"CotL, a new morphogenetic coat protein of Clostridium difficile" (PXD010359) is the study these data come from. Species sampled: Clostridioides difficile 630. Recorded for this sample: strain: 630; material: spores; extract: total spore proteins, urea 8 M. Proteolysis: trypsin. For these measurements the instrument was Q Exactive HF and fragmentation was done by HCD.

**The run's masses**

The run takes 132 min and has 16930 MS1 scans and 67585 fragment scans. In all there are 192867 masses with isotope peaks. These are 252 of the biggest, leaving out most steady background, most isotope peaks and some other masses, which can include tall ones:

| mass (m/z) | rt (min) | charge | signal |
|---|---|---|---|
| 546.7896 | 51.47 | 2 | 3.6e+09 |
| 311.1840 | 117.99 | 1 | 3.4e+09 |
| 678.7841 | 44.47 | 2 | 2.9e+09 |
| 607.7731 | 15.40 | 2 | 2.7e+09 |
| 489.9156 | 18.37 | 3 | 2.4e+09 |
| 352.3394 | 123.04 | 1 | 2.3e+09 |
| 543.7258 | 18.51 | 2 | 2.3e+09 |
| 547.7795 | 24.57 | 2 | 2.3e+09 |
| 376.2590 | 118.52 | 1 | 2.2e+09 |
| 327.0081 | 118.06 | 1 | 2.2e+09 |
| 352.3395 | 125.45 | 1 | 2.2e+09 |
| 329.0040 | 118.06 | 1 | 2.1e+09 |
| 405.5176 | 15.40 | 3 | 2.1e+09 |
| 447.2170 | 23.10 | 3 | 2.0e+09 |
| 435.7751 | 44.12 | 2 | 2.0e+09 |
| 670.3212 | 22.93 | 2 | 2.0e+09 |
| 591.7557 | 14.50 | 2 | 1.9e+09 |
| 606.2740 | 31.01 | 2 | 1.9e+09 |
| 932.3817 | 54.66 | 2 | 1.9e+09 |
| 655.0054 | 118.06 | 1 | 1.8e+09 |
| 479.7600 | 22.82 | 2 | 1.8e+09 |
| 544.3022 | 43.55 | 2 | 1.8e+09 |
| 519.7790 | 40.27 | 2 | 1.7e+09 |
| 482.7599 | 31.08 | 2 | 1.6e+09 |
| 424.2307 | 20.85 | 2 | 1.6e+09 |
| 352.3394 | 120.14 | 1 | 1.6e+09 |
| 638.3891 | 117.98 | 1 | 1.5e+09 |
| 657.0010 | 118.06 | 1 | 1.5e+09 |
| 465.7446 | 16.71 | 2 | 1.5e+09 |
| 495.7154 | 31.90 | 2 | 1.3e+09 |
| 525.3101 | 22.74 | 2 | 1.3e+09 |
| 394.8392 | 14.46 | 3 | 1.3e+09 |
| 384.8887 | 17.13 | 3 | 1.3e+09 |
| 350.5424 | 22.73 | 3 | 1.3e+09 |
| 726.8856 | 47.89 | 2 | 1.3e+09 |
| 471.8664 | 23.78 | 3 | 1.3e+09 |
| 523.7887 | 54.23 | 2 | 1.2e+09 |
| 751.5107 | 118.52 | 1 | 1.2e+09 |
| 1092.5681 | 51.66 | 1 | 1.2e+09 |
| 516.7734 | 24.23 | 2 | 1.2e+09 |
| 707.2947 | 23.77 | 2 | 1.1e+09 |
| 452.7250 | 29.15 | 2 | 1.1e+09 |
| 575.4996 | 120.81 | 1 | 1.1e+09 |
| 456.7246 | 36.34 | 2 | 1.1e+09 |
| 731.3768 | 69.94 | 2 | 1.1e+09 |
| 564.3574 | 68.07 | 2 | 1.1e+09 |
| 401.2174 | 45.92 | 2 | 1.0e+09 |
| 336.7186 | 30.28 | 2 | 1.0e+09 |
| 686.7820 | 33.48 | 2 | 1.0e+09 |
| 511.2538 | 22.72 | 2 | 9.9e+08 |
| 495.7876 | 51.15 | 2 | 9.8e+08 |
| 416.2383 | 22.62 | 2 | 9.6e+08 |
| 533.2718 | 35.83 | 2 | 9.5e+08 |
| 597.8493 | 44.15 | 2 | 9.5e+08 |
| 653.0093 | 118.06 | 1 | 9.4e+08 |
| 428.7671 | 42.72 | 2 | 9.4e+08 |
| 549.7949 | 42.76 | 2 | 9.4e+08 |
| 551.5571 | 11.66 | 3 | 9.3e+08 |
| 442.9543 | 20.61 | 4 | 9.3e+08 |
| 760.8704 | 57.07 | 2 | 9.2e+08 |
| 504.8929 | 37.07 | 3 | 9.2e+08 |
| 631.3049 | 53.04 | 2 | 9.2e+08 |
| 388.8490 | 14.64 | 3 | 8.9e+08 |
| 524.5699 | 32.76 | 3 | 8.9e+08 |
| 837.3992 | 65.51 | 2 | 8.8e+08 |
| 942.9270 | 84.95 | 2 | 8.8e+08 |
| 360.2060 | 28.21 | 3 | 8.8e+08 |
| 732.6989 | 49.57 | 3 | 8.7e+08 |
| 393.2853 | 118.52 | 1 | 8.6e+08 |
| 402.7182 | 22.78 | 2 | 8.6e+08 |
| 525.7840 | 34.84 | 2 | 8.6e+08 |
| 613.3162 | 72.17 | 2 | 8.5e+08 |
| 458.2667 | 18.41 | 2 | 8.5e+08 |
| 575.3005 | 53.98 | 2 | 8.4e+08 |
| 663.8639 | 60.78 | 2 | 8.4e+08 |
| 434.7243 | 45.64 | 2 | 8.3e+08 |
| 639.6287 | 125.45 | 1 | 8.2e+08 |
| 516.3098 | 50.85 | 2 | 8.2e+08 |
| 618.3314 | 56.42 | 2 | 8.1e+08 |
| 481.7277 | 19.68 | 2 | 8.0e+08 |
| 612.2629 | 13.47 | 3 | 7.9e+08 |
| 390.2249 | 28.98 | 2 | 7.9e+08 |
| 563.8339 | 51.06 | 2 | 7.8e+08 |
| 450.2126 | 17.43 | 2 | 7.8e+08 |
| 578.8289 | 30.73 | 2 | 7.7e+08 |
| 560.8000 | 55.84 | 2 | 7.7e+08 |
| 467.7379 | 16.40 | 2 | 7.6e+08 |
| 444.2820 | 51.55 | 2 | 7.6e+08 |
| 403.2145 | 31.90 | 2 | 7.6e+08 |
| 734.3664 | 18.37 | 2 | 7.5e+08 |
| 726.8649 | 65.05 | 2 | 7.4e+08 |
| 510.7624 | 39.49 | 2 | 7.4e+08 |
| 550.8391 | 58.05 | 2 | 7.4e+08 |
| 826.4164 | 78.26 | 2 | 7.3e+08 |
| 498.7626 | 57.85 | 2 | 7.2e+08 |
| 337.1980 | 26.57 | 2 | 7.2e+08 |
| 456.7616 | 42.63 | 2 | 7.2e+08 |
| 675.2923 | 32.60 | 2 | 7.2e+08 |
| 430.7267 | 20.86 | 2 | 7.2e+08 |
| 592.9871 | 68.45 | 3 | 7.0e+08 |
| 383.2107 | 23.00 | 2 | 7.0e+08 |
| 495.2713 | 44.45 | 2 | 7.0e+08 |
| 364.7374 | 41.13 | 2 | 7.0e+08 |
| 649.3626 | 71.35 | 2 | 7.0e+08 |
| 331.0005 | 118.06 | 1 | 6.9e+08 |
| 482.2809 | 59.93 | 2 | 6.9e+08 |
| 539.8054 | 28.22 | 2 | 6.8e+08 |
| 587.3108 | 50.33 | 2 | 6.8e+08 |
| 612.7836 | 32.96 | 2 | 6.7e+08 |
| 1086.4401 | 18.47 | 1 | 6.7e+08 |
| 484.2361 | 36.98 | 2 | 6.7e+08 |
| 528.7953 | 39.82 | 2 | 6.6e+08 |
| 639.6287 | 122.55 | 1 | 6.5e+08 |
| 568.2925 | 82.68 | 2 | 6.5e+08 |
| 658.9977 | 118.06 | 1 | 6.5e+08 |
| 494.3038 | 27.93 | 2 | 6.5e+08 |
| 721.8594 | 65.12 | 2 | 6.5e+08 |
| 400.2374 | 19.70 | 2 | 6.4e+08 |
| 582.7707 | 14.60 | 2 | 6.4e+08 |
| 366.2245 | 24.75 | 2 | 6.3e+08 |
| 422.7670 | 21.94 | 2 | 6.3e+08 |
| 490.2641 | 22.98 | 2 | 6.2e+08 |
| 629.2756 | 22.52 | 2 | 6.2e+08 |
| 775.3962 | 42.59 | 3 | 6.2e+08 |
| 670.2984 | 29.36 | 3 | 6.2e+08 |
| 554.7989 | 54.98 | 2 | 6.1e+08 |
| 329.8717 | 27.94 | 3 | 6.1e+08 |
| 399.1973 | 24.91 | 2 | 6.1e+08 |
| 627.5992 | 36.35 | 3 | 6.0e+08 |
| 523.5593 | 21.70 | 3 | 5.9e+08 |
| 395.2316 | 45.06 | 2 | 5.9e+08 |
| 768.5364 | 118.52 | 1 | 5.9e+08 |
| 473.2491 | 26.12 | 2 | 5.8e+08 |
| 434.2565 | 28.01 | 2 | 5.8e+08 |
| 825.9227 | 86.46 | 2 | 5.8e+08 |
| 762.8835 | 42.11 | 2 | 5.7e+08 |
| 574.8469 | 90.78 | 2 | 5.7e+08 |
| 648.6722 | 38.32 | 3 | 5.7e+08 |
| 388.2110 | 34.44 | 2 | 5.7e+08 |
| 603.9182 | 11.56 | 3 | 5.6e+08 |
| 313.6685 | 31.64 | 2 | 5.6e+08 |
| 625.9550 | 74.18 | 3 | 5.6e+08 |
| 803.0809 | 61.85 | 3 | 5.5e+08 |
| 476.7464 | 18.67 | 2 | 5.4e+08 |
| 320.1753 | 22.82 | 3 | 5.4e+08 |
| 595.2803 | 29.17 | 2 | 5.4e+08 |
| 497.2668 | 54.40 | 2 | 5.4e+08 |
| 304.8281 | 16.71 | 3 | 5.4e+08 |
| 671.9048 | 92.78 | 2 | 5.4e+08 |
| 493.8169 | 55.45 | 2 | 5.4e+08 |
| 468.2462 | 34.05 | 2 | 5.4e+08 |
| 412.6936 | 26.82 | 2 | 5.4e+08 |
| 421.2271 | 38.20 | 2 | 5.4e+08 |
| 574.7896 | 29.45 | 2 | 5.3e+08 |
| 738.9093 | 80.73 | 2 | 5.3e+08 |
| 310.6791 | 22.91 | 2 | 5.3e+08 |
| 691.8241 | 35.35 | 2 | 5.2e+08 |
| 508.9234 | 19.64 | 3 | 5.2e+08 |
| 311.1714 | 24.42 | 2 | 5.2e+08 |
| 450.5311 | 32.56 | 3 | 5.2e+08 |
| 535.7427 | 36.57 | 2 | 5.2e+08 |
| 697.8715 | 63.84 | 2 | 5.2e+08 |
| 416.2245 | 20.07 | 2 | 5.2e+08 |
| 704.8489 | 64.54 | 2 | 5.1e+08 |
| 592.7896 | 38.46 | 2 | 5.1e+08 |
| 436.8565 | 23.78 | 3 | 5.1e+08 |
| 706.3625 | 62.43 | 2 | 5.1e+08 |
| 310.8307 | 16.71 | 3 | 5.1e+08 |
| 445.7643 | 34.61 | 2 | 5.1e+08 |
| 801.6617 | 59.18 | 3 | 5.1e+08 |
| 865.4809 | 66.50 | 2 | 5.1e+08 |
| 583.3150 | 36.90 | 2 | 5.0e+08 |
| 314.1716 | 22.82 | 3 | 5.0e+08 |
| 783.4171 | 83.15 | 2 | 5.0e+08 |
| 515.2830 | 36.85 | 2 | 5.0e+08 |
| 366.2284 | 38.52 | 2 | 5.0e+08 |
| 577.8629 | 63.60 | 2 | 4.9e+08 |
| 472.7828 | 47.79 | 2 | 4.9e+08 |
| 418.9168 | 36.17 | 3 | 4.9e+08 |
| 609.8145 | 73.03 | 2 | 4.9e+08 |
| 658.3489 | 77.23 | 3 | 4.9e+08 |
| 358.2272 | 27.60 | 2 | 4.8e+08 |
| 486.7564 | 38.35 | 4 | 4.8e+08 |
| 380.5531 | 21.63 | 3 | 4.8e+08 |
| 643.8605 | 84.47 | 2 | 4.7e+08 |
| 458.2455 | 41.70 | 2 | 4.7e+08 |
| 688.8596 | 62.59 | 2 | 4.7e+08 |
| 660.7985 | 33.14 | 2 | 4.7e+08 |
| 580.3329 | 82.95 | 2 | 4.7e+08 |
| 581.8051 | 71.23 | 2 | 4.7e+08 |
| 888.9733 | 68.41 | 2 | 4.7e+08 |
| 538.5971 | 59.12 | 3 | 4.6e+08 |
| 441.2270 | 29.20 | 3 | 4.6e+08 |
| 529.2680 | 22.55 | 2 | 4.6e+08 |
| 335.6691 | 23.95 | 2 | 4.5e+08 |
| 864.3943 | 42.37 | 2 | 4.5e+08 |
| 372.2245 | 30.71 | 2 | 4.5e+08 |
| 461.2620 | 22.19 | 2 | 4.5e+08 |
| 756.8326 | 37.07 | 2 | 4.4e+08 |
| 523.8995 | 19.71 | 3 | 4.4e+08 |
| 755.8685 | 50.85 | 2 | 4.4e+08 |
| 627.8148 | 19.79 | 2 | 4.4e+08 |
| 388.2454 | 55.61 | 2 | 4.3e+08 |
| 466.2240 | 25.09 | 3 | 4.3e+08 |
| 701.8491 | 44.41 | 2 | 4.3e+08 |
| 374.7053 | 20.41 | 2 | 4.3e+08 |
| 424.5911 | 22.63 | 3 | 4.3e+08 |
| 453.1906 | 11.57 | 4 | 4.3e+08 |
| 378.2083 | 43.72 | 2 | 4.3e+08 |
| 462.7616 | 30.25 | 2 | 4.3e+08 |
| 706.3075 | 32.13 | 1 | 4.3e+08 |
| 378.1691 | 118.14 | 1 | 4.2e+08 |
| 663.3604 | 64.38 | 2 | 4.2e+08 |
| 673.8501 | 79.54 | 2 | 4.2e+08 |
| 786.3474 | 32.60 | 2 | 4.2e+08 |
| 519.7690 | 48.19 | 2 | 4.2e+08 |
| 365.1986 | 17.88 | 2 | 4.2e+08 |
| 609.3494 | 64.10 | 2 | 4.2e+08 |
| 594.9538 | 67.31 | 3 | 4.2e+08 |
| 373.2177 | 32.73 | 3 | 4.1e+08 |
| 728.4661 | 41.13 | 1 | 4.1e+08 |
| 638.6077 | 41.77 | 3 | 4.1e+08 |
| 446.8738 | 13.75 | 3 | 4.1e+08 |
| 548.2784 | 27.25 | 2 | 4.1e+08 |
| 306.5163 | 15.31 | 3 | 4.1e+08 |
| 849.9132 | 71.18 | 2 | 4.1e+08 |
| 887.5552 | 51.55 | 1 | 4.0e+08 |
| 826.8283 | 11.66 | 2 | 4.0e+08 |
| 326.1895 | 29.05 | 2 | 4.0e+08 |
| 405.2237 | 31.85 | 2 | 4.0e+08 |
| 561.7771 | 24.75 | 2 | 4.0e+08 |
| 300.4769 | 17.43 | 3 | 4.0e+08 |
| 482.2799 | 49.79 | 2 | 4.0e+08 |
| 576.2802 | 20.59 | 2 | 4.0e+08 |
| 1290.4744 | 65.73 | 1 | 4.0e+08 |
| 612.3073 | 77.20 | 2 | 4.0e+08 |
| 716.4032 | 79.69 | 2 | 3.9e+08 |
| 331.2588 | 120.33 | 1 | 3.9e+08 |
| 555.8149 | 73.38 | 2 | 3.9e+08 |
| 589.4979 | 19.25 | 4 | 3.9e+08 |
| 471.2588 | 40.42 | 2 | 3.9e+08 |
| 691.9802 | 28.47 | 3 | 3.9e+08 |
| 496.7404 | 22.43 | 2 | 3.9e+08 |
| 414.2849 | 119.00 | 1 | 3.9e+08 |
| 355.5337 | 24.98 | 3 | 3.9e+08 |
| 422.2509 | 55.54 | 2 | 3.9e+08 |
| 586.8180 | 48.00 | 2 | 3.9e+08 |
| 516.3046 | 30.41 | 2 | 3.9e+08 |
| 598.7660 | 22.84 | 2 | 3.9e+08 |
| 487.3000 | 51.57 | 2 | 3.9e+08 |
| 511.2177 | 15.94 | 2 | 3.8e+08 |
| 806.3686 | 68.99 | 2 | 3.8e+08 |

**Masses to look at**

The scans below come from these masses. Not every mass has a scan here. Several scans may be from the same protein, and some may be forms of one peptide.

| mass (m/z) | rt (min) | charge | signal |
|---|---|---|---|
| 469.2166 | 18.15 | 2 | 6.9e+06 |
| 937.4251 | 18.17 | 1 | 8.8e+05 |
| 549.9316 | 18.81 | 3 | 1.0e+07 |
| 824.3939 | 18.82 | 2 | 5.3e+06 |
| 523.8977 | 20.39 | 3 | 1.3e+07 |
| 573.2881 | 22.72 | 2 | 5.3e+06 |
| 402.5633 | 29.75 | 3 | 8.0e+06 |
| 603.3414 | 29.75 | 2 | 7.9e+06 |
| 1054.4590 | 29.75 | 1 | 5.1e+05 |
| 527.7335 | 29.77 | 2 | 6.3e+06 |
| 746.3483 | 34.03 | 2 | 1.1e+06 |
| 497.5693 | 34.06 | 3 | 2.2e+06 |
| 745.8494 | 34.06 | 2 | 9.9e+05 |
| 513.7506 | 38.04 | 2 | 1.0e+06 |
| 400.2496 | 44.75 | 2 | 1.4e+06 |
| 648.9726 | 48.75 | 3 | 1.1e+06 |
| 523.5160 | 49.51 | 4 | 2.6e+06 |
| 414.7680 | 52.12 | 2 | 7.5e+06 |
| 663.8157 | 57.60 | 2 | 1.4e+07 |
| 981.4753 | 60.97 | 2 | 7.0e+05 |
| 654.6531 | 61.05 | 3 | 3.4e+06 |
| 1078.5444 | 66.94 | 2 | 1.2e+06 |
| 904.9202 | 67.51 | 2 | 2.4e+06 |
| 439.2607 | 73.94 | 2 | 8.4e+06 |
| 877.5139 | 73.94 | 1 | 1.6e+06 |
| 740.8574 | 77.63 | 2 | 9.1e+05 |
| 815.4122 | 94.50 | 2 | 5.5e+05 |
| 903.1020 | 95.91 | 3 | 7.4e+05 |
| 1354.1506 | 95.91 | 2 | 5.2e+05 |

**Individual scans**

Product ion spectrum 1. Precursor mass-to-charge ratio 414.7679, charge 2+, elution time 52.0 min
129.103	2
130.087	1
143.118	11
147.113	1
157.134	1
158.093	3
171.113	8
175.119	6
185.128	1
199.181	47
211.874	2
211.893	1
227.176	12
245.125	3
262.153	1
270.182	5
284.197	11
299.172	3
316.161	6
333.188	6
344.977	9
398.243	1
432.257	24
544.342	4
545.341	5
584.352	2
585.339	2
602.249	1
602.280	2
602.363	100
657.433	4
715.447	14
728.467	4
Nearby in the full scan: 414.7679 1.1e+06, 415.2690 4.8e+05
Proposed sequence: LLGIVASR (0.99)
Peak annotations: y1+ at 175.12; y2+ at 262.15; y3+ at 333.19; y4+ at 432.26; y5+ at 545.34; y6+ at 602.36; y7+ at 715.45; b2+ at 227.18; b3+ at 284.20; y1-NH3+ at 158.09; y2-NH3+ at 245.13; y3-NH3+ at 316.16; y6-H2O+ at 584.35; y6-NH3+ at 585.34; a2+ at 199.18; internal-LG-CO at 143.12; internal-LG at 171.11; internal-GIV at 270.18

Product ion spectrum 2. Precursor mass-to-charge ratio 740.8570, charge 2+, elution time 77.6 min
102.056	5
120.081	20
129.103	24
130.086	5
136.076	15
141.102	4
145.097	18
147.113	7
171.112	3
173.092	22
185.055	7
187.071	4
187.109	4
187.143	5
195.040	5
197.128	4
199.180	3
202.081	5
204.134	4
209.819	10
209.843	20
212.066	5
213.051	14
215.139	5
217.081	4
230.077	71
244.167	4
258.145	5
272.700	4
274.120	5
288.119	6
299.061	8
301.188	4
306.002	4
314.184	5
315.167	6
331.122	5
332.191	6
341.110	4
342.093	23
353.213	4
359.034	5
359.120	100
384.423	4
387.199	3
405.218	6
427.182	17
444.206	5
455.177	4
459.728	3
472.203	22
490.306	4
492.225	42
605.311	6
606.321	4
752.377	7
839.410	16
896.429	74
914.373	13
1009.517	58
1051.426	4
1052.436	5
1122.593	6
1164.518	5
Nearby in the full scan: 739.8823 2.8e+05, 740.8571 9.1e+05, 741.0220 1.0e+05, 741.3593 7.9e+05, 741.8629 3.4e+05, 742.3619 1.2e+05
Proposed sequence: DNEILGSFIC(+57.02)QGK (0.99)
Peak annotations: y1+ at 147.11; y2+ at 204.13; y3+ at 332.19; y4+ at 492.23; y5+ at 605.31; y6+ at 752.38; y7+ at 839.41; y8+ at 896.43; y9+ at 1009.52; y10+ at 1122.59; b2+ at 230.08; b3+ at 359.12; b4+ at 472.20; y1-H2O+ at 129.10; y1-NH3+ at 130.09; y2-NH3+ at 187.11; y3-H2O+ at 314.18; y3-NH3+ at 315.17; b2-H2O+ at 212.07; b2-NH3+ at 213.05; b3-H2O+ at 341.11; b3-NH3+ at 342.09; b4-NH3+ at 455.18; a2+ at 202.08; a3+ at 331.12; a4+ at 444.21; internal-LG at 171.11; internal-LGS at 258.15; internal-IC(+57.02) at 274.12; imm. E at 102.06; imm. F at 120.08

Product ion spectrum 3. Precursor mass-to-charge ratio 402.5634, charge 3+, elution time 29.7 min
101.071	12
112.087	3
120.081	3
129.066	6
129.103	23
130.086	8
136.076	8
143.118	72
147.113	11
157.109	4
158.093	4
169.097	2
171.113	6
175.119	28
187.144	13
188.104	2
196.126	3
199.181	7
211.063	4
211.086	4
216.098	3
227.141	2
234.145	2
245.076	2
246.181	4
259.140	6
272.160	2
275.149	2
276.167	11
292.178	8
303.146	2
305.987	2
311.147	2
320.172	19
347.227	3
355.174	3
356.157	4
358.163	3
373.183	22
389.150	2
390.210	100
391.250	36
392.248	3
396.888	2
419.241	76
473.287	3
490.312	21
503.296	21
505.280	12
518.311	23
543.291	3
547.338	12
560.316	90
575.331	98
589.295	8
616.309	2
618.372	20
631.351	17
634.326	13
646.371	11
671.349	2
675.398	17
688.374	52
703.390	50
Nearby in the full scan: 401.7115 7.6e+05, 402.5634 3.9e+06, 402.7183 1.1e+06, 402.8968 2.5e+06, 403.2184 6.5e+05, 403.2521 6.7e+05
Proposed sequence: RYVVGAGINTR (0.99)
Peak annotations: y1+ at 175.12; y2+ at 276.17; y3+ at 390.21; y4+ at 503.30; y5+ at 560.32; y6+ at 631.35; y7+ at 688.37; b2+ at 320.17; b3+ at 419.24; b4+ at 518.31; b5+ at 575.33; b6+ at 646.37; b7+ at 703.39; y1-H2O+ at 157.11; y1-NH3+ at 158.09; y2-NH3+ at 259.14; y3-NH3+ at 373.18; y5-NH3+ at 543.29; y7-NH3+ at 671.35; b2-NH3+ at 303.15; a2+ at 292.18; a3+ at 391.25; a4+ at 490.31; a5+ at 547.34; a6+ at 618.37; a7+ at 675.40; p-NH3+++ at 396.89; internal-GA-CO at 101.07; internal-GA at 129.07; internal-GI-CO at 143.12; internal-GI at 171.11; internal-NT-CO at 188.10; internal-NT at 216.10; imm. R-NH3 at 112.09; imm. Y at 136.08

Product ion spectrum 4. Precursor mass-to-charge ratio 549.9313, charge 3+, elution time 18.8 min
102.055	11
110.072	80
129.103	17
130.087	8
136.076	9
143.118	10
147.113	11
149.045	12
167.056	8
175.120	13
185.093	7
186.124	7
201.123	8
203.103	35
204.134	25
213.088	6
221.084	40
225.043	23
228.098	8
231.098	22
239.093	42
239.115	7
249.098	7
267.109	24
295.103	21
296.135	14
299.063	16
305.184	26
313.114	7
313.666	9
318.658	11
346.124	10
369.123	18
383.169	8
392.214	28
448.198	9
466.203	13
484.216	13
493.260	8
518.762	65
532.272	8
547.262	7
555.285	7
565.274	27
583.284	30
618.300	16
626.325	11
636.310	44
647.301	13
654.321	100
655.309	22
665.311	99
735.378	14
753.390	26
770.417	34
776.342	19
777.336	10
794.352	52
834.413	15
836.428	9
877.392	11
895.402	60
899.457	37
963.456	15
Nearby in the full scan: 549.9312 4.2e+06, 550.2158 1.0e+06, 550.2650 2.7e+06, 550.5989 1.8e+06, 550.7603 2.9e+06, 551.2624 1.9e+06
Proposed sequence: TGHSTVAVTEDGTSTGK (0.99)
Peak annotations: y1+ at 147.11; y2+ at 204.13; y3+ at 305.18; y4+ at 392.21; y5+ at 493.26; y7+ at 665.31; y8+ at 794.35; y9+ at 895.40; b3+ at 296.14; b4+ at 383.17; b5+ at 484.22; b6+ at 583.28; b7+ at 654.32; b8+ at 753.39; y1-H2O+ at 129.10; y1-NH3+ at 130.09; y2-H2O+ at 186.12; y6-H2O+ at 532.27; y7-H2O+ at 647.30; y8-H2O+ at 776.34; y9-H2O+ at 877.39; b5-H2O+ at 466.20; b6-H2O+ at 565.27; b7-H2O+ at 636.31; b7-H2O++ at 318.66; b8-H2O+ at 735.38; b9-H2O+ at 836.43; a6+ at 555.29; a7+ at 626.33; internal-TV at 201.12; internal-TE-CO at 203.10; internal-TE-H2O at 213.09; internal-TE at 231.10; internal-TED at 346.12; imm. E at 102.06; imm. H at 110.07

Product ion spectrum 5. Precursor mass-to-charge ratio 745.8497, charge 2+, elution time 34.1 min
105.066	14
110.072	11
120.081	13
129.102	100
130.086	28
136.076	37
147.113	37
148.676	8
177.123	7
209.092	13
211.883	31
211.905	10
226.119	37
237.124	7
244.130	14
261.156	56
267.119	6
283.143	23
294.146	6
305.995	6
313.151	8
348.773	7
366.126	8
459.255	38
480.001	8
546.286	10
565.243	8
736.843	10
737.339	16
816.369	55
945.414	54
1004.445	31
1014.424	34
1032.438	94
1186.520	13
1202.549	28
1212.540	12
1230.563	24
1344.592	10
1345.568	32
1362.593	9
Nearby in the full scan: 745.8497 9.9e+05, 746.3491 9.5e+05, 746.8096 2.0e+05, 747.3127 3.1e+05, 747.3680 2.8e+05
Proposed sequence: YFSRFDESPTNK (0.99)
Peak annotations: y1+ at 147.11; y2+ at 261.16; y4+ at 459.26; y5+ at 546.29; b6+ at 816.37; b7+ at 945.41; b8+ at 1032.44; b9++ at 565.24; b10+ at 1230.56; b11+ at 1344.59; y1-H2O+ at 129.10; y1-NH3+ at 130.09; y2-NH3+ at 244.13; b8-H2O+ at 1014.42; b10-H2O+ at 1212.54; a2+ at 283.14; a8+ at 1004.45; a10+ at 1202.55; p-H2O++ at 736.84; p-NH3++ at 737.34; internal-PTN at 313.15; imm. F at 120.08; imm. Y at 136.08

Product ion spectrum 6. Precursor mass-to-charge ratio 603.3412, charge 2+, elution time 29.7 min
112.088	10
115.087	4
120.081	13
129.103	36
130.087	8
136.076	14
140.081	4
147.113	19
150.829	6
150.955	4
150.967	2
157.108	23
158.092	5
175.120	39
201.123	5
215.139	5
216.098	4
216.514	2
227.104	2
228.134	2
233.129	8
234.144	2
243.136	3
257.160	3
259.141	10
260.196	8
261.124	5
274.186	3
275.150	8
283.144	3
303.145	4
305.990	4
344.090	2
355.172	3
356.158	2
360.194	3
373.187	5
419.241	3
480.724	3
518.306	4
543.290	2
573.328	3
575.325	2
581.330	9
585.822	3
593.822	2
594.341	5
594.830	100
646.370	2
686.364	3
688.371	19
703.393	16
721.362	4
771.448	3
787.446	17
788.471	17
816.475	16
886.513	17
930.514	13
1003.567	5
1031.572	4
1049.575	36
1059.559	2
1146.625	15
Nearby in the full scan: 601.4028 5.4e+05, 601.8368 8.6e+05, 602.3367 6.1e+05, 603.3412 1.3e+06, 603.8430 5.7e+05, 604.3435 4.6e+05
Same neutral mass as scan 3, in a different charge state and at about the same time. Recurring here: scan 3's b3+, b4+, b5+, b6+, b7+, y1+ and y7+.
Proposed sequence: RYVVGAGINTR (0.99)
Peak annotations: y1+ at 175.12; y7+ at 688.37; y8+ at 787.45; y9+ at 886.51; y10+ at 1049.58; b3+ at 419.24; b4+ at 518.31; b5+ at 575.33; b6+ at 646.37; b7+ at 703.39; b8+ at 816.48; b9+ at 930.51; b10+ at 1031.57; y1-H2O+ at 157.11; y1-NH3+ at 158.09; y2-NH3+ at 259.14; y3-NH3+ at 373.19; y5-NH3+ at 543.29; b2-NH3+ at 303.15; b7-NH3+ at 686.36; a10+ at 1003.57; p-H2O++ at 594.34; p-NH3++ at 594.83; internal-NT at 216.10; internal-IN at 228.13; imm. R-NH3 at 112.09; imm. Y at 136.08

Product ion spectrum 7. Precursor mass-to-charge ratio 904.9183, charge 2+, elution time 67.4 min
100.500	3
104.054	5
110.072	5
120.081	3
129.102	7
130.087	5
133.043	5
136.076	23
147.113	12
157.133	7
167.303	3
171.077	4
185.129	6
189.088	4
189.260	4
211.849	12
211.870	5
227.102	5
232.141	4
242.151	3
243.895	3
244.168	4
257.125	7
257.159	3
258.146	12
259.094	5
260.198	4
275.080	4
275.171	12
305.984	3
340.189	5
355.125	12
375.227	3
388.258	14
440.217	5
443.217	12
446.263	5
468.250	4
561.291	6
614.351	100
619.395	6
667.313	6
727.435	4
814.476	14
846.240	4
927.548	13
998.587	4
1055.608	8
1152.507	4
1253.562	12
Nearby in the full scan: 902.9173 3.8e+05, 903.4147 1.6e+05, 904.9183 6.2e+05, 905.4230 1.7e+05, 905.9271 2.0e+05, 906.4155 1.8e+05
Proposed sequence: STMC(+57.02)NC(+57.02)GALSIPELQK (0.99)
Peak annotations: y1+ at 147.11; y2+ at 275.17; y3+ at 388.26; y5+ at 614.35; y6+ at 727.44; y8+ at 927.55; y9+ at 998.59; y10+ at 1055.61; b2+ at 189.09; y1-H2O+ at 129.10; y1-NH3+ at 130.09; y2-H2O+ at 257.16; y2-NH3+ at 258.15; b2-H2O+ at 171.08; internal-AL-CO at 157.13; internal-AL at 185.13; internal-PE at 227.10; internal-LQ at 242.15; internal-C(+57.02)N at 275.08; internal-IPE at 340.19; imm. M at 104.05; imm. C(cam) at 133.04

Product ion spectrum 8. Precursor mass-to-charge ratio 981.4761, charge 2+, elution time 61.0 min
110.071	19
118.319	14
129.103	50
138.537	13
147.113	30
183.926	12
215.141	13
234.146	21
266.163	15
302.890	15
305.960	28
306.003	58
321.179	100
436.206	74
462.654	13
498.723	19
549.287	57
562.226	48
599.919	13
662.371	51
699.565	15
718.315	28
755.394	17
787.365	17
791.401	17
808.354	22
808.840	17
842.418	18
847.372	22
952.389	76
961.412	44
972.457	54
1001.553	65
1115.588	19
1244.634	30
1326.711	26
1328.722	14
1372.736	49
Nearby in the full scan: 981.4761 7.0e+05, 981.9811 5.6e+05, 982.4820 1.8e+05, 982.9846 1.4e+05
Proposed sequence: DYSSHKENPLELLDSSK (0.99)
Peak annotations: y1+ at 147.11; y2+ at 234.15; y3+ at 321.18; y4+ at 436.21; y5+ at 549.29; y6+ at 662.37; y7+ at 791.40; y9+ at 1001.55; y10+ at 1115.59; y11+ at 1244.63; y12+ at 1372.74; y13++ at 755.39; y15++ at 842.42; b6+ at 718.32; b7+ at 847.37; b8+ at 961.41; y1-H2O+ at 129.10; p-H2O++ at 972.46; internal-HK at 266.16; imm. H at 110.07

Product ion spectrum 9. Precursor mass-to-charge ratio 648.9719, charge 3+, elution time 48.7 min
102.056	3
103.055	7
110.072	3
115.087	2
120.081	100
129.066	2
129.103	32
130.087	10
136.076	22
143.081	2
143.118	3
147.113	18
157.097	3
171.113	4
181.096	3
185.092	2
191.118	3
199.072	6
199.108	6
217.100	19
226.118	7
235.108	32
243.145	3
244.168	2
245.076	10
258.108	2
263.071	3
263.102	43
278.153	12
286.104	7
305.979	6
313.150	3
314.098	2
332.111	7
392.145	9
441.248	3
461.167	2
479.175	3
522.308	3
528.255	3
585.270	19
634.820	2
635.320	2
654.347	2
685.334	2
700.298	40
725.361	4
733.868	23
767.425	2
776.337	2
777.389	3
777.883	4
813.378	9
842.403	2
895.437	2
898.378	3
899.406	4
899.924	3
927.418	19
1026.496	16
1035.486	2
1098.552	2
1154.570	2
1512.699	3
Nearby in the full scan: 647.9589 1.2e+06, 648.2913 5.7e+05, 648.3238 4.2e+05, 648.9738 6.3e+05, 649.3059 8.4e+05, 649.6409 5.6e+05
Proposed sequence: FDESPTNKVNIN(+0.98)GSYMK (0.99)
Peak annotations: y1+ at 147.11; y2+ at 278.15; y4+ at 528.26; y5+ at 585.27; y6+ at 700.30; y7+ at 813.38; y8+ at 927.42; y9+ at 1026.50; y10+ at 1154.57; y11++ at 634.82; y12++ at 685.33; y13++ at 733.87; y14++ at 777.39; y16++ at 899.41; b2+ at 263.10; b3+ at 392.15; b4+ at 479.18; y1-H2O+ at 129.10; y1-NH3+ at 130.09; y13-NH3++ at 725.36; b4-H2O+ at 461.17; a2+ at 235.11; internal-SP-CO at 157.10; internal-PT-CO at 171.11; internal-PT-H2O at 181.10; internal-SP at 185.09; internal-PT at 199.11; internal-NK at 243.15; internal-DE at 245.08; internal-PTN at 313.15; internal-DES-H2O at 314.10; internal-DES at 332.11; internal-PTNK at 441.25; imm. E at 102.06; imm. F at 120.08; imm. Y at 136.08; y11++ iso1 at 635.32

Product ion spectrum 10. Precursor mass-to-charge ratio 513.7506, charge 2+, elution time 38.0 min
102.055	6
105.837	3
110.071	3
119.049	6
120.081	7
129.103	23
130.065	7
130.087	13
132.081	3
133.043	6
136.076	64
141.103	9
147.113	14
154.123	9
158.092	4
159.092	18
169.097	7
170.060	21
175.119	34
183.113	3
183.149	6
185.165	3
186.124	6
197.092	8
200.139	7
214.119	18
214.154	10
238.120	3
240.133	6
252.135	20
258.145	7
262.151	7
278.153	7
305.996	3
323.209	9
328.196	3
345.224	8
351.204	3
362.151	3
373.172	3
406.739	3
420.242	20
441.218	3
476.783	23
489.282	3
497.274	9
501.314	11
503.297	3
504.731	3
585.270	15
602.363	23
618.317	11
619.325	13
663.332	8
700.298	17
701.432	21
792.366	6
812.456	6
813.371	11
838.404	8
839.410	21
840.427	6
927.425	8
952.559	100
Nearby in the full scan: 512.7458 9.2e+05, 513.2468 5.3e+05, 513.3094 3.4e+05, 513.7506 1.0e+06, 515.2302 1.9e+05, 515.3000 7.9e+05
Relative to scan 9, the neutral mass is about 918.41 Da lighter. Recurring here: that scan's y1+, y2+, y5+, y6+ and y8+.
Proposed sequence: VNIN(+0.98)GSYMK (0.99)
Peak annotations: y1+ at 147.11; y2+ at 278.15; y3+ at 441.22; y5+ at 585.27; y6+ at 700.30; y8+ at 927.43; b2+ at 214.12; y1-H2O+ at 129.10; y1-NH3+ at 130.09; b2-NH3+ at 197.09; a2+ at 186.12; internal-IN(+0.98)GS at 373.17; imm. Y at 136.08

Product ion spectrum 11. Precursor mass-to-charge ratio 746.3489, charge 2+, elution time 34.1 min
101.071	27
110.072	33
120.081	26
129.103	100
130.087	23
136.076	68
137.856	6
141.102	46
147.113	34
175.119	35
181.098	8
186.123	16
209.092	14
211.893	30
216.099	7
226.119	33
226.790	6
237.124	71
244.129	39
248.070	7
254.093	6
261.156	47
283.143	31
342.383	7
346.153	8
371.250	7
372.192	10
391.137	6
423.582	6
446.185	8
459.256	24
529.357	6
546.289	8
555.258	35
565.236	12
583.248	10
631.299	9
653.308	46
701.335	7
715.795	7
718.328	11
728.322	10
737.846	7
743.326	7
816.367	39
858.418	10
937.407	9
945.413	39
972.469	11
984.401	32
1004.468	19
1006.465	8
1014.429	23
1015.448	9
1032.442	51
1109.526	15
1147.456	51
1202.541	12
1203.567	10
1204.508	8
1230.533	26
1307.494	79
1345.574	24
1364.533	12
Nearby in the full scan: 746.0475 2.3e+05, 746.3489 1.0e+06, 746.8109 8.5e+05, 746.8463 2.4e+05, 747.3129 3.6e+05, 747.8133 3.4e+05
Proposed sequence: YFSRFDESPTNK isolated at M+1 (0.99)
Peak annotations: y1+ at 147.11; y2+ at 261.16; y4+ at 459.26; y5+ at 546.29; b5+ at 701.34; b6+ at 816.37; b7+ at 945.41; b8+ at 1032.44; b10+ at 1230.53; y1-H2O+ at 129.10; y1-NH3+ at 130.09; y2-NH3+ at 244.13; b8-H2O+ at 1014.43; a2+ at 283.14; a10+ at 1202.54; imm. F at 120.08; imm. Y at 136.08

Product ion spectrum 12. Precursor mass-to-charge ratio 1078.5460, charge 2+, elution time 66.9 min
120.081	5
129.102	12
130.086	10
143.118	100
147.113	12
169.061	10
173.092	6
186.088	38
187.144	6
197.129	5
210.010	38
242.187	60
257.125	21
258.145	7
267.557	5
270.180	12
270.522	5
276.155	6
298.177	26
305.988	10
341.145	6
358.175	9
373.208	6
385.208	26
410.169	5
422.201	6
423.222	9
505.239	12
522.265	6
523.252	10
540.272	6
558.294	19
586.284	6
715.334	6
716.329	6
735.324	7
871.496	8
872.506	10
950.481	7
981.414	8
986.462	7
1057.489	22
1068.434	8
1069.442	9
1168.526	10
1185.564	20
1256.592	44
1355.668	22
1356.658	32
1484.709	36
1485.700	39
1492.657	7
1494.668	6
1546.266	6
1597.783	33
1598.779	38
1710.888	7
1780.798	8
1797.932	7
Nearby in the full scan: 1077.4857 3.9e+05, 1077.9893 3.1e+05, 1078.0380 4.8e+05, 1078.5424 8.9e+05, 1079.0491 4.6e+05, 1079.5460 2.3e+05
Proposed sequence: GQATSIIEVAQARDEYFEK isolated at M+1 (0.90)
Peak annotations: y1+ at 147.11; y2+ at 276.16; y3+ at 423.22; y4+ at 586.28; y5+ at 715.33; y7+ at 986.46; y8+ at 1057.49; y9+ at 1185.56; y10+ at 1256.59; y11+ at 1355.67; y12+ at 1484.71; y13+ at 1597.78; y14+ at 1710.89; y15+ at 1797.93; b2+ at 186.09; b3+ at 257.13; b4+ at 358.18; b6+ at 558.29; y1-H2O+ at 129.10; y1-NH3+ at 130.09; y2-H2O+ at 258.15; y9-NH3+ at 1168.53; b2-NH3+ at 169.06; b4-NH3+ at 341.15; b6-H2O+ at 540.27; internal-AT at 173.09; internal-ATSI at 373.21; imm. F at 120.08; y12+ iso1 at 1485.70; y13+ iso1 at 1598.78

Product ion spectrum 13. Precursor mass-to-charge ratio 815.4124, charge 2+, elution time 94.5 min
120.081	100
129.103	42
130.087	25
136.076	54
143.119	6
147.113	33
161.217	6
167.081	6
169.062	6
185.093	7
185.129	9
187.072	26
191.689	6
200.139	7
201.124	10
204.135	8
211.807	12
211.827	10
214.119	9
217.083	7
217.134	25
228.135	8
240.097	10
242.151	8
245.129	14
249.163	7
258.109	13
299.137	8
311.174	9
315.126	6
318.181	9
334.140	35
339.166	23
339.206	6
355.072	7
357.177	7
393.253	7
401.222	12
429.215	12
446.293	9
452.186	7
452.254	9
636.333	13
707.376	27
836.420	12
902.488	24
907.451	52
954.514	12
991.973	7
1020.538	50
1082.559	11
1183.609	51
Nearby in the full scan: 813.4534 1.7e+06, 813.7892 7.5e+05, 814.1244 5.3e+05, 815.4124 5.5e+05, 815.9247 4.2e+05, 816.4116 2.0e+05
Proposed sequence: EGFLYLAEAGADFVK (0.99)
Peak annotations: y1+ at 147.11; y3+ at 393.25; y6+ at 636.33; y7+ at 707.38; y8+ at 836.42; y9+ at 907.45; y10+ at 1020.54; y11+ at 1183.61; b2+ at 187.07; b3+ at 334.14; y1-H2O+ at 129.10; y1-NH3+ at 130.09; b2-H2O+ at 169.06; b4-H2O+ at 429.22; internal-LA at 185.13; internal-EAG-H2O at 240.10; internal-EAG at 258.11; internal-GFL at 318.18; imm. F at 120.08; imm. Y at 136.08

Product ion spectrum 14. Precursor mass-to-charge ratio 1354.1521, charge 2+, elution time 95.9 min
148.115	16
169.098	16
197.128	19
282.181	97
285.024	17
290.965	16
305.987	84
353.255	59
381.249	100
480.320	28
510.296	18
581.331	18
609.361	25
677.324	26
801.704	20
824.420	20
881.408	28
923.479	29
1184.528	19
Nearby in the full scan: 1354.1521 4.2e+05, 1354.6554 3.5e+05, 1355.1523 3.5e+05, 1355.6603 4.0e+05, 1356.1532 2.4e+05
Proposed sequence: VPALVEAGADVLC(+57.02)IDSSEGFSEWQK (0.90)
Peak annotations: y5+ at 677.32; y7+ at 881.41; y10+ at 1184.53; b2+ at 197.13; b4+ at 381.25; b5+ at 480.32; b6+ at 609.36; b10+ at 923.48; a4+ at 353.26; internal-PA at 169.10; internal-PAL at 282.18; internal-PALVEA at 581.33

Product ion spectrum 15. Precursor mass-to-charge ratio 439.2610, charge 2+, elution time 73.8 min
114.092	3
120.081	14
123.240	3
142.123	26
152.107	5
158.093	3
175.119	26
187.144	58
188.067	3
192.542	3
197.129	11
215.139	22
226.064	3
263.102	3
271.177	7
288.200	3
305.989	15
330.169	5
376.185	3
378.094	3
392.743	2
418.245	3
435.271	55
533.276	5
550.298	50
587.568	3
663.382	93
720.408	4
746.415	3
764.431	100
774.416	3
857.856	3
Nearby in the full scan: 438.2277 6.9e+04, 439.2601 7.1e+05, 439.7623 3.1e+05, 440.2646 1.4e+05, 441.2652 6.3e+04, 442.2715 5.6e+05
Proposed sequence: ITLDFIR (0.99)
Peak annotations: y1+ at 175.12; y2+ at 288.20; y3+ at 435.27; y4+ at 550.30; y5+ at 663.38; y6+ at 764.43; b2+ at 215.14; y1-NH3+ at 158.09; y2-NH3+ at 271.18; y3-NH3+ at 418.25; y4-NH3+ at 533.28; y6-H2O+ at 746.42; b2-H2O+ at 197.13; a2+ at 187.14; internal-DF at 263.10; internal-TLD at 330.17; internal-LDF at 376.19; imm. F at 120.08

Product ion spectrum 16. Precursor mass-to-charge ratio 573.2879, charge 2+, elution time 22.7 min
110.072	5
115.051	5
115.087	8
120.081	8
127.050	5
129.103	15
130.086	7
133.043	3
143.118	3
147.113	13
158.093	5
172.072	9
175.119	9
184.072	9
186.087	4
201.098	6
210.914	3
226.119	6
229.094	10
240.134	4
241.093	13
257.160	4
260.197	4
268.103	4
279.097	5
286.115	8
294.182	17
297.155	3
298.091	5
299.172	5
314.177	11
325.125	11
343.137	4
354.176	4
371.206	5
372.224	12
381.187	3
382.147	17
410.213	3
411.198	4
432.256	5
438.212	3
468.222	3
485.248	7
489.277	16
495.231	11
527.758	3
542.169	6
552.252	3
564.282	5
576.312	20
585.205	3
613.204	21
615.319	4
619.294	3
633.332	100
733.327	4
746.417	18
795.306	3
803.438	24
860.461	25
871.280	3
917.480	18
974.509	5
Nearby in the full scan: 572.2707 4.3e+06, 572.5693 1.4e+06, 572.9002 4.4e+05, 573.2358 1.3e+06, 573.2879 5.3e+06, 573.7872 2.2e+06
Proposed sequence: no reliable match

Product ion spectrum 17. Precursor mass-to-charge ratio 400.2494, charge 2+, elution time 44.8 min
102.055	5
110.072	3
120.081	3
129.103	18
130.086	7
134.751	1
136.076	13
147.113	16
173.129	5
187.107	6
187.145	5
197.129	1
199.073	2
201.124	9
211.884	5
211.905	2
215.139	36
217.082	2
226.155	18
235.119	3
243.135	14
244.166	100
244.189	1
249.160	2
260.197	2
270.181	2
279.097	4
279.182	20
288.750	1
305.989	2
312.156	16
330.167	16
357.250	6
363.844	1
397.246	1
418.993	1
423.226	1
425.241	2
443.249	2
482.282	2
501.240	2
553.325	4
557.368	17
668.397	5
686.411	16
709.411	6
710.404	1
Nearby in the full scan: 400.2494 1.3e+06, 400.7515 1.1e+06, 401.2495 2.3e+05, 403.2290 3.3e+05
Proposed sequence: IESIIPK (0.99)
Peak annotations: y1+ at 147.11; y2+ at 244.17; y3+ at 357.25; y5+ at 557.37; y6+ at 686.41; b2+ at 243.14; b3+ at 330.17; b4+ at 443.25; y1-H2O+ at 129.10; y1-NH3+ at 130.09; y2-H2O+ at 226.16; y5-H2O++ at 270.18; y6-H2O+ at 668.40; b3-H2O+ at 312.16; b4-H2O+ at 425.24; a2+ at 215.14; internal-SI-CO at 173.13; internal-ES-H2O at 199.07; internal-SI at 201.12; internal-ES at 217.08; imm. E at 102.06

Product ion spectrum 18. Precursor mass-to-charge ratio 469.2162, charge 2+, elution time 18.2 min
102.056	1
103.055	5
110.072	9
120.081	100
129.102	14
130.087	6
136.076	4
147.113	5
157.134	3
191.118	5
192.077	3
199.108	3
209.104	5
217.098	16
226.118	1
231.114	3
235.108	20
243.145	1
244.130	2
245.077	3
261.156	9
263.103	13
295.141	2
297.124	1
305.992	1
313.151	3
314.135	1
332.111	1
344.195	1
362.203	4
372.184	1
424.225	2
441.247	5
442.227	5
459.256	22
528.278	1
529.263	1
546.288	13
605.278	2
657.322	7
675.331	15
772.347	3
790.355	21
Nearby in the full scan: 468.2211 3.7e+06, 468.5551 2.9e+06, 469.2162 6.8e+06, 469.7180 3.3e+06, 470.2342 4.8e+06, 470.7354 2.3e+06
Relative to scan 5, this peptide measures about 553.27 Da lighter. The peaks in common include scan 5's y1+, y2+, y4+ and y5+. Shifted by that mass: scan 5's b6+ to 263.10 (b2+ here).
Proposed sequence: FDESPTNK (0.99)
Peak annotations: y1+ at 147.11; y2+ at 261.16; y3+ at 362.20; y4+ at 459.26; y5+ at 546.29; y6+ at 675.33; y7+ at 790.36; b2+ at 263.10; y1-H2O+ at 129.10; y1-NH3+ at 130.09; y2-H2O+ at 243.15; y2-NH3+ at 244.13; y3-H2O+ at 344.20; y4-H2O+ at 441.25; y4-NH3+ at 442.23; y5-H2O+ at 528.28; y5-NH3+ at 529.26; y6-H2O+ at 657.32; y7-H2O+ at 772.35; a2+ at 235.11; internal-PT at 199.11; internal-DE at 245.08; internal-PTN-H2O at 295.14; internal-PTN at 313.15; internal-ESP at 314.14; internal-DES at 332.11; imm. E at 102.06; imm. F at 120.08

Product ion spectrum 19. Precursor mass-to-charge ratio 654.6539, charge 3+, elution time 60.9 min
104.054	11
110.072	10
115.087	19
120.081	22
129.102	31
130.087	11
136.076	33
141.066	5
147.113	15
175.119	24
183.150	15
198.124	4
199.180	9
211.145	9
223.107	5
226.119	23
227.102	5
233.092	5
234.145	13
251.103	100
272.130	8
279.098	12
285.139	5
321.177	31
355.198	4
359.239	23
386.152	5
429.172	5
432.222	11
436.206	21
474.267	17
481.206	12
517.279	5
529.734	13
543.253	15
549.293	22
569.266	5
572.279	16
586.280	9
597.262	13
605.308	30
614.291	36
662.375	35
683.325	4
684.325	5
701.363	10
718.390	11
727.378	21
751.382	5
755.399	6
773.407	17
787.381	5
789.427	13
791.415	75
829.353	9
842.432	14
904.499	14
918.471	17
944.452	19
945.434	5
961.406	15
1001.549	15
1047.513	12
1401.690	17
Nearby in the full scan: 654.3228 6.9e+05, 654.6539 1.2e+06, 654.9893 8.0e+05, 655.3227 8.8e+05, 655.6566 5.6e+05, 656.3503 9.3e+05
The same neutral mass as scan 8, at another charge and at about the same time. Recurring here: scan 8's y3+, y4+, y5+, y6+, y7+, y9+, y13++ and y15++.
Proposed sequence: DYSSHKENPLELLDSSK (0.99)
Peak annotations: y1+ at 147.11; y2+ at 234.15; y3+ at 321.18; y4+ at 436.21; y5+ at 549.29; y6+ at 662.38; y7+ at 791.42; y8+ at 904.50; y9+ at 1001.55; y13++ at 755.40; y15++ at 842.43; b2+ at 279.10; b8+ at 961.41; b8++ at 481.21; b9++ at 529.73; b10++ at 586.28; y1-H2O+ at 129.10; y1-NH3+ at 130.09; y7-H2O+ at 773.41; b7-H2O+ at 829.35; a2+ at 251.10; internal-PL-CO at 183.15; internal-PL at 211.15; imm. H at 110.07; imm. Y at 136.08

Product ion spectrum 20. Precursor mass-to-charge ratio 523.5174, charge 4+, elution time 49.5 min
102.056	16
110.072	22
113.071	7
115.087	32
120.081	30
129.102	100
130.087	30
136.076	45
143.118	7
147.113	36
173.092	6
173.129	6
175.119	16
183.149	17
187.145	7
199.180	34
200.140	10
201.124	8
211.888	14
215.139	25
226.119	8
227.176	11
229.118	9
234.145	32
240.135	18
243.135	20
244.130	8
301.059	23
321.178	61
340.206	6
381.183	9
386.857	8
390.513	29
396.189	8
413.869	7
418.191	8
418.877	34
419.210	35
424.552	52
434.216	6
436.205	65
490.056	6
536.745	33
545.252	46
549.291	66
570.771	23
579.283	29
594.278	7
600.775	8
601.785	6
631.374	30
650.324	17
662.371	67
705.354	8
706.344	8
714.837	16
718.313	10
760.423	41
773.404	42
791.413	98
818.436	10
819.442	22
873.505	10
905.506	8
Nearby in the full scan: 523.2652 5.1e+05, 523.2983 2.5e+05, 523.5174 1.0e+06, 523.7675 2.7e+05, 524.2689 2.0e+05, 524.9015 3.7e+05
Proposed sequence: KDYSSHKENPLELLDSSK isolated at M+1 (0.99)
Peak annotations: y1+ at 147.11; y2+ at 234.15; y3+ at 321.18; y4+ at 436.21; y5+ at 549.29; y6+ at 662.37; y7+ at 791.41; b2+ at 244.13; b6+ at 718.31; b9++ at 545.25; b10+++ at 396.19; b11++ at 650.32; b12++ at 714.84; y1-H2O+ at 129.10; y1-NH3+ at 130.09; y4-H2O+ at 418.19; y7-H2O+ at 773.40; b2-H2O+ at 226.12; b9-NH3++ at 536.75; internal-LL-CO at 199.18; internal-LD-CO at 201.12; internal-LE-CO at 215.14; internal-LL at 227.18; internal-LD at 229.12; internal-LE at 243.14; imm. E at 102.06; imm. H at 110.07; imm. Y at 136.08

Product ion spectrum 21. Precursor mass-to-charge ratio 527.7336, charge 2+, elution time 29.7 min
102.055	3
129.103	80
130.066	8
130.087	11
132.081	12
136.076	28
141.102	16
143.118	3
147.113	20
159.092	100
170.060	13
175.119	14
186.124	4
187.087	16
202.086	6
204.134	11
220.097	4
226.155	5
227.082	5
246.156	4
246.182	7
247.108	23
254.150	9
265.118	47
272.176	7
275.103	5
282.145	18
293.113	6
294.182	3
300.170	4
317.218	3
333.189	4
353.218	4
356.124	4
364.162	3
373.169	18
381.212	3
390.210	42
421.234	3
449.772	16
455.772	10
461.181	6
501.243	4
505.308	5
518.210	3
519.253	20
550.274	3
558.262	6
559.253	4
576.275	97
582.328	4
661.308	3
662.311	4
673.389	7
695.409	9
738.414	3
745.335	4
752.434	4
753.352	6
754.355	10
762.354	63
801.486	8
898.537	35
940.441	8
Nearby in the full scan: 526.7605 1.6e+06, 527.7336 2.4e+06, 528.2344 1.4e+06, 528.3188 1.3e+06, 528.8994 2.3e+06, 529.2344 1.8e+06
Proposed sequence: EYWGEGSAR (0.99)
Peak annotations: y1+ at 175.12; y2+ at 246.16; y3+ at 333.19; y4+ at 390.21; y5+ at 519.25; y6+ at 576.28; y7+ at 762.35; b2+ at 293.11; y5-H2O+ at 501.24; y6-H2O+ at 558.26; y6-NH3+ at 559.25; y7-NH3++ at 373.17; b2-H2O+ at 275.10; b3-H2O+ at 461.18; a1+ at 102.06; a2+ at 265.12; imm. Y at 136.08; imm. W at 159.09

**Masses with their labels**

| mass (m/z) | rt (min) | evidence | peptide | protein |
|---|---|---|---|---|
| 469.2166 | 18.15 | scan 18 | FDESPTNK | guaB |
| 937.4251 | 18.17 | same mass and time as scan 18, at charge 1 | FDESPTNK | guaB |
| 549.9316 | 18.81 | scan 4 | TGHSTVAVTEDGTSTGK | guaB |
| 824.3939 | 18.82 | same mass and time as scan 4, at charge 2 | TGHSTVAVTEDGTSTGK | guaB |
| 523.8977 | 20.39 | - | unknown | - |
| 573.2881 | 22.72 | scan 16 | unknown | - |
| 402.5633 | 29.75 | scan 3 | RYVVGAGINTR | guaB |
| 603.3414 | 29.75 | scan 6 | RYVVGAGINTR | guaB |
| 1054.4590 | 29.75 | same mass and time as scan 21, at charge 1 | EYWGEGSAR | guaB |
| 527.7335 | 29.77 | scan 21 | EYWGEGSAR | guaB |
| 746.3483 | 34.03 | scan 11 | YFSRFDESPTNK isolated at M+1 | guaB |
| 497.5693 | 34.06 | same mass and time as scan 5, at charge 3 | YFSRFDESPTNK | guaB |
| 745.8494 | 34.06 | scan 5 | YFSRFDESPTNK | guaB |
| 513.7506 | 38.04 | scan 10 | VNIN(+0.98)GSYMK | guaB |
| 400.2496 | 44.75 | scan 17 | IESIIPK | Flavodoxin (Q183R0) |
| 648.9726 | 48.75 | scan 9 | FDESPTNKVNIN(+0.98)GSYMK | guaB |
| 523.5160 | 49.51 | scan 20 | KDYSSHKENPLELLDSSK isolated at M+1 | guaB |
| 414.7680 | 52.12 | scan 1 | LLGIVASR | guaB |
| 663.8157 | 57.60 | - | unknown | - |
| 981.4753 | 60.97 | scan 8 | DYSSHKENPLELLDSSK | guaB |
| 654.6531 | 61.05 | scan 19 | DYSSHKENPLELLDSSK | guaB |
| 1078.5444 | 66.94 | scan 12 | GQATSIIEVAQARDEYFEK isolated at M+1 | guaB |
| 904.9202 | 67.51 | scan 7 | STMC(+57.02)NC(+57.02)GALSIPELQK | guaB |
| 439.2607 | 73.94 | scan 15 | ITLDFIR | guaB |
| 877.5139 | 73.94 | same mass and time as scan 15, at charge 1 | ITLDFIR | guaB |
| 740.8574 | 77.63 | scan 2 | DNEILGSFIC(+57.02)QGK | Flavodoxin (Q183R0) |
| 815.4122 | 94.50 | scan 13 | EGFLYLAEAGADFVK | guaB |
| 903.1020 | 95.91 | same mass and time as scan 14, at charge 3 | VPALVEAGADVLC(+57.02)IDSSEGFSEWQK | guaB |
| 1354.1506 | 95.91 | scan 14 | VPALVEAGADVLC(+57.02)IDSSEGFSEWQK | guaB |

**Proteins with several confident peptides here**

- Scans 1, 3, 4, 5, 6, 7, 8, 9, 10, 11, 12, 13, 14, 15, 18, 19, 20 and 21: 15 peptides of Inositol-5'-monophosphate dehydrogenase (IMP dehydrogenase) (IMPDH) (IMPD) (guaB, Q185K9). These scans cover residues 126-150, 213-241, 247-278, 296-310, 330-348, 383-412 and 456-471 of its 499 residues.
- Scans 2 and 17: 2 peptides of Flavodoxin (CD630_28250, Q183R0). These scans cover residues 99-118 of its 176 residues.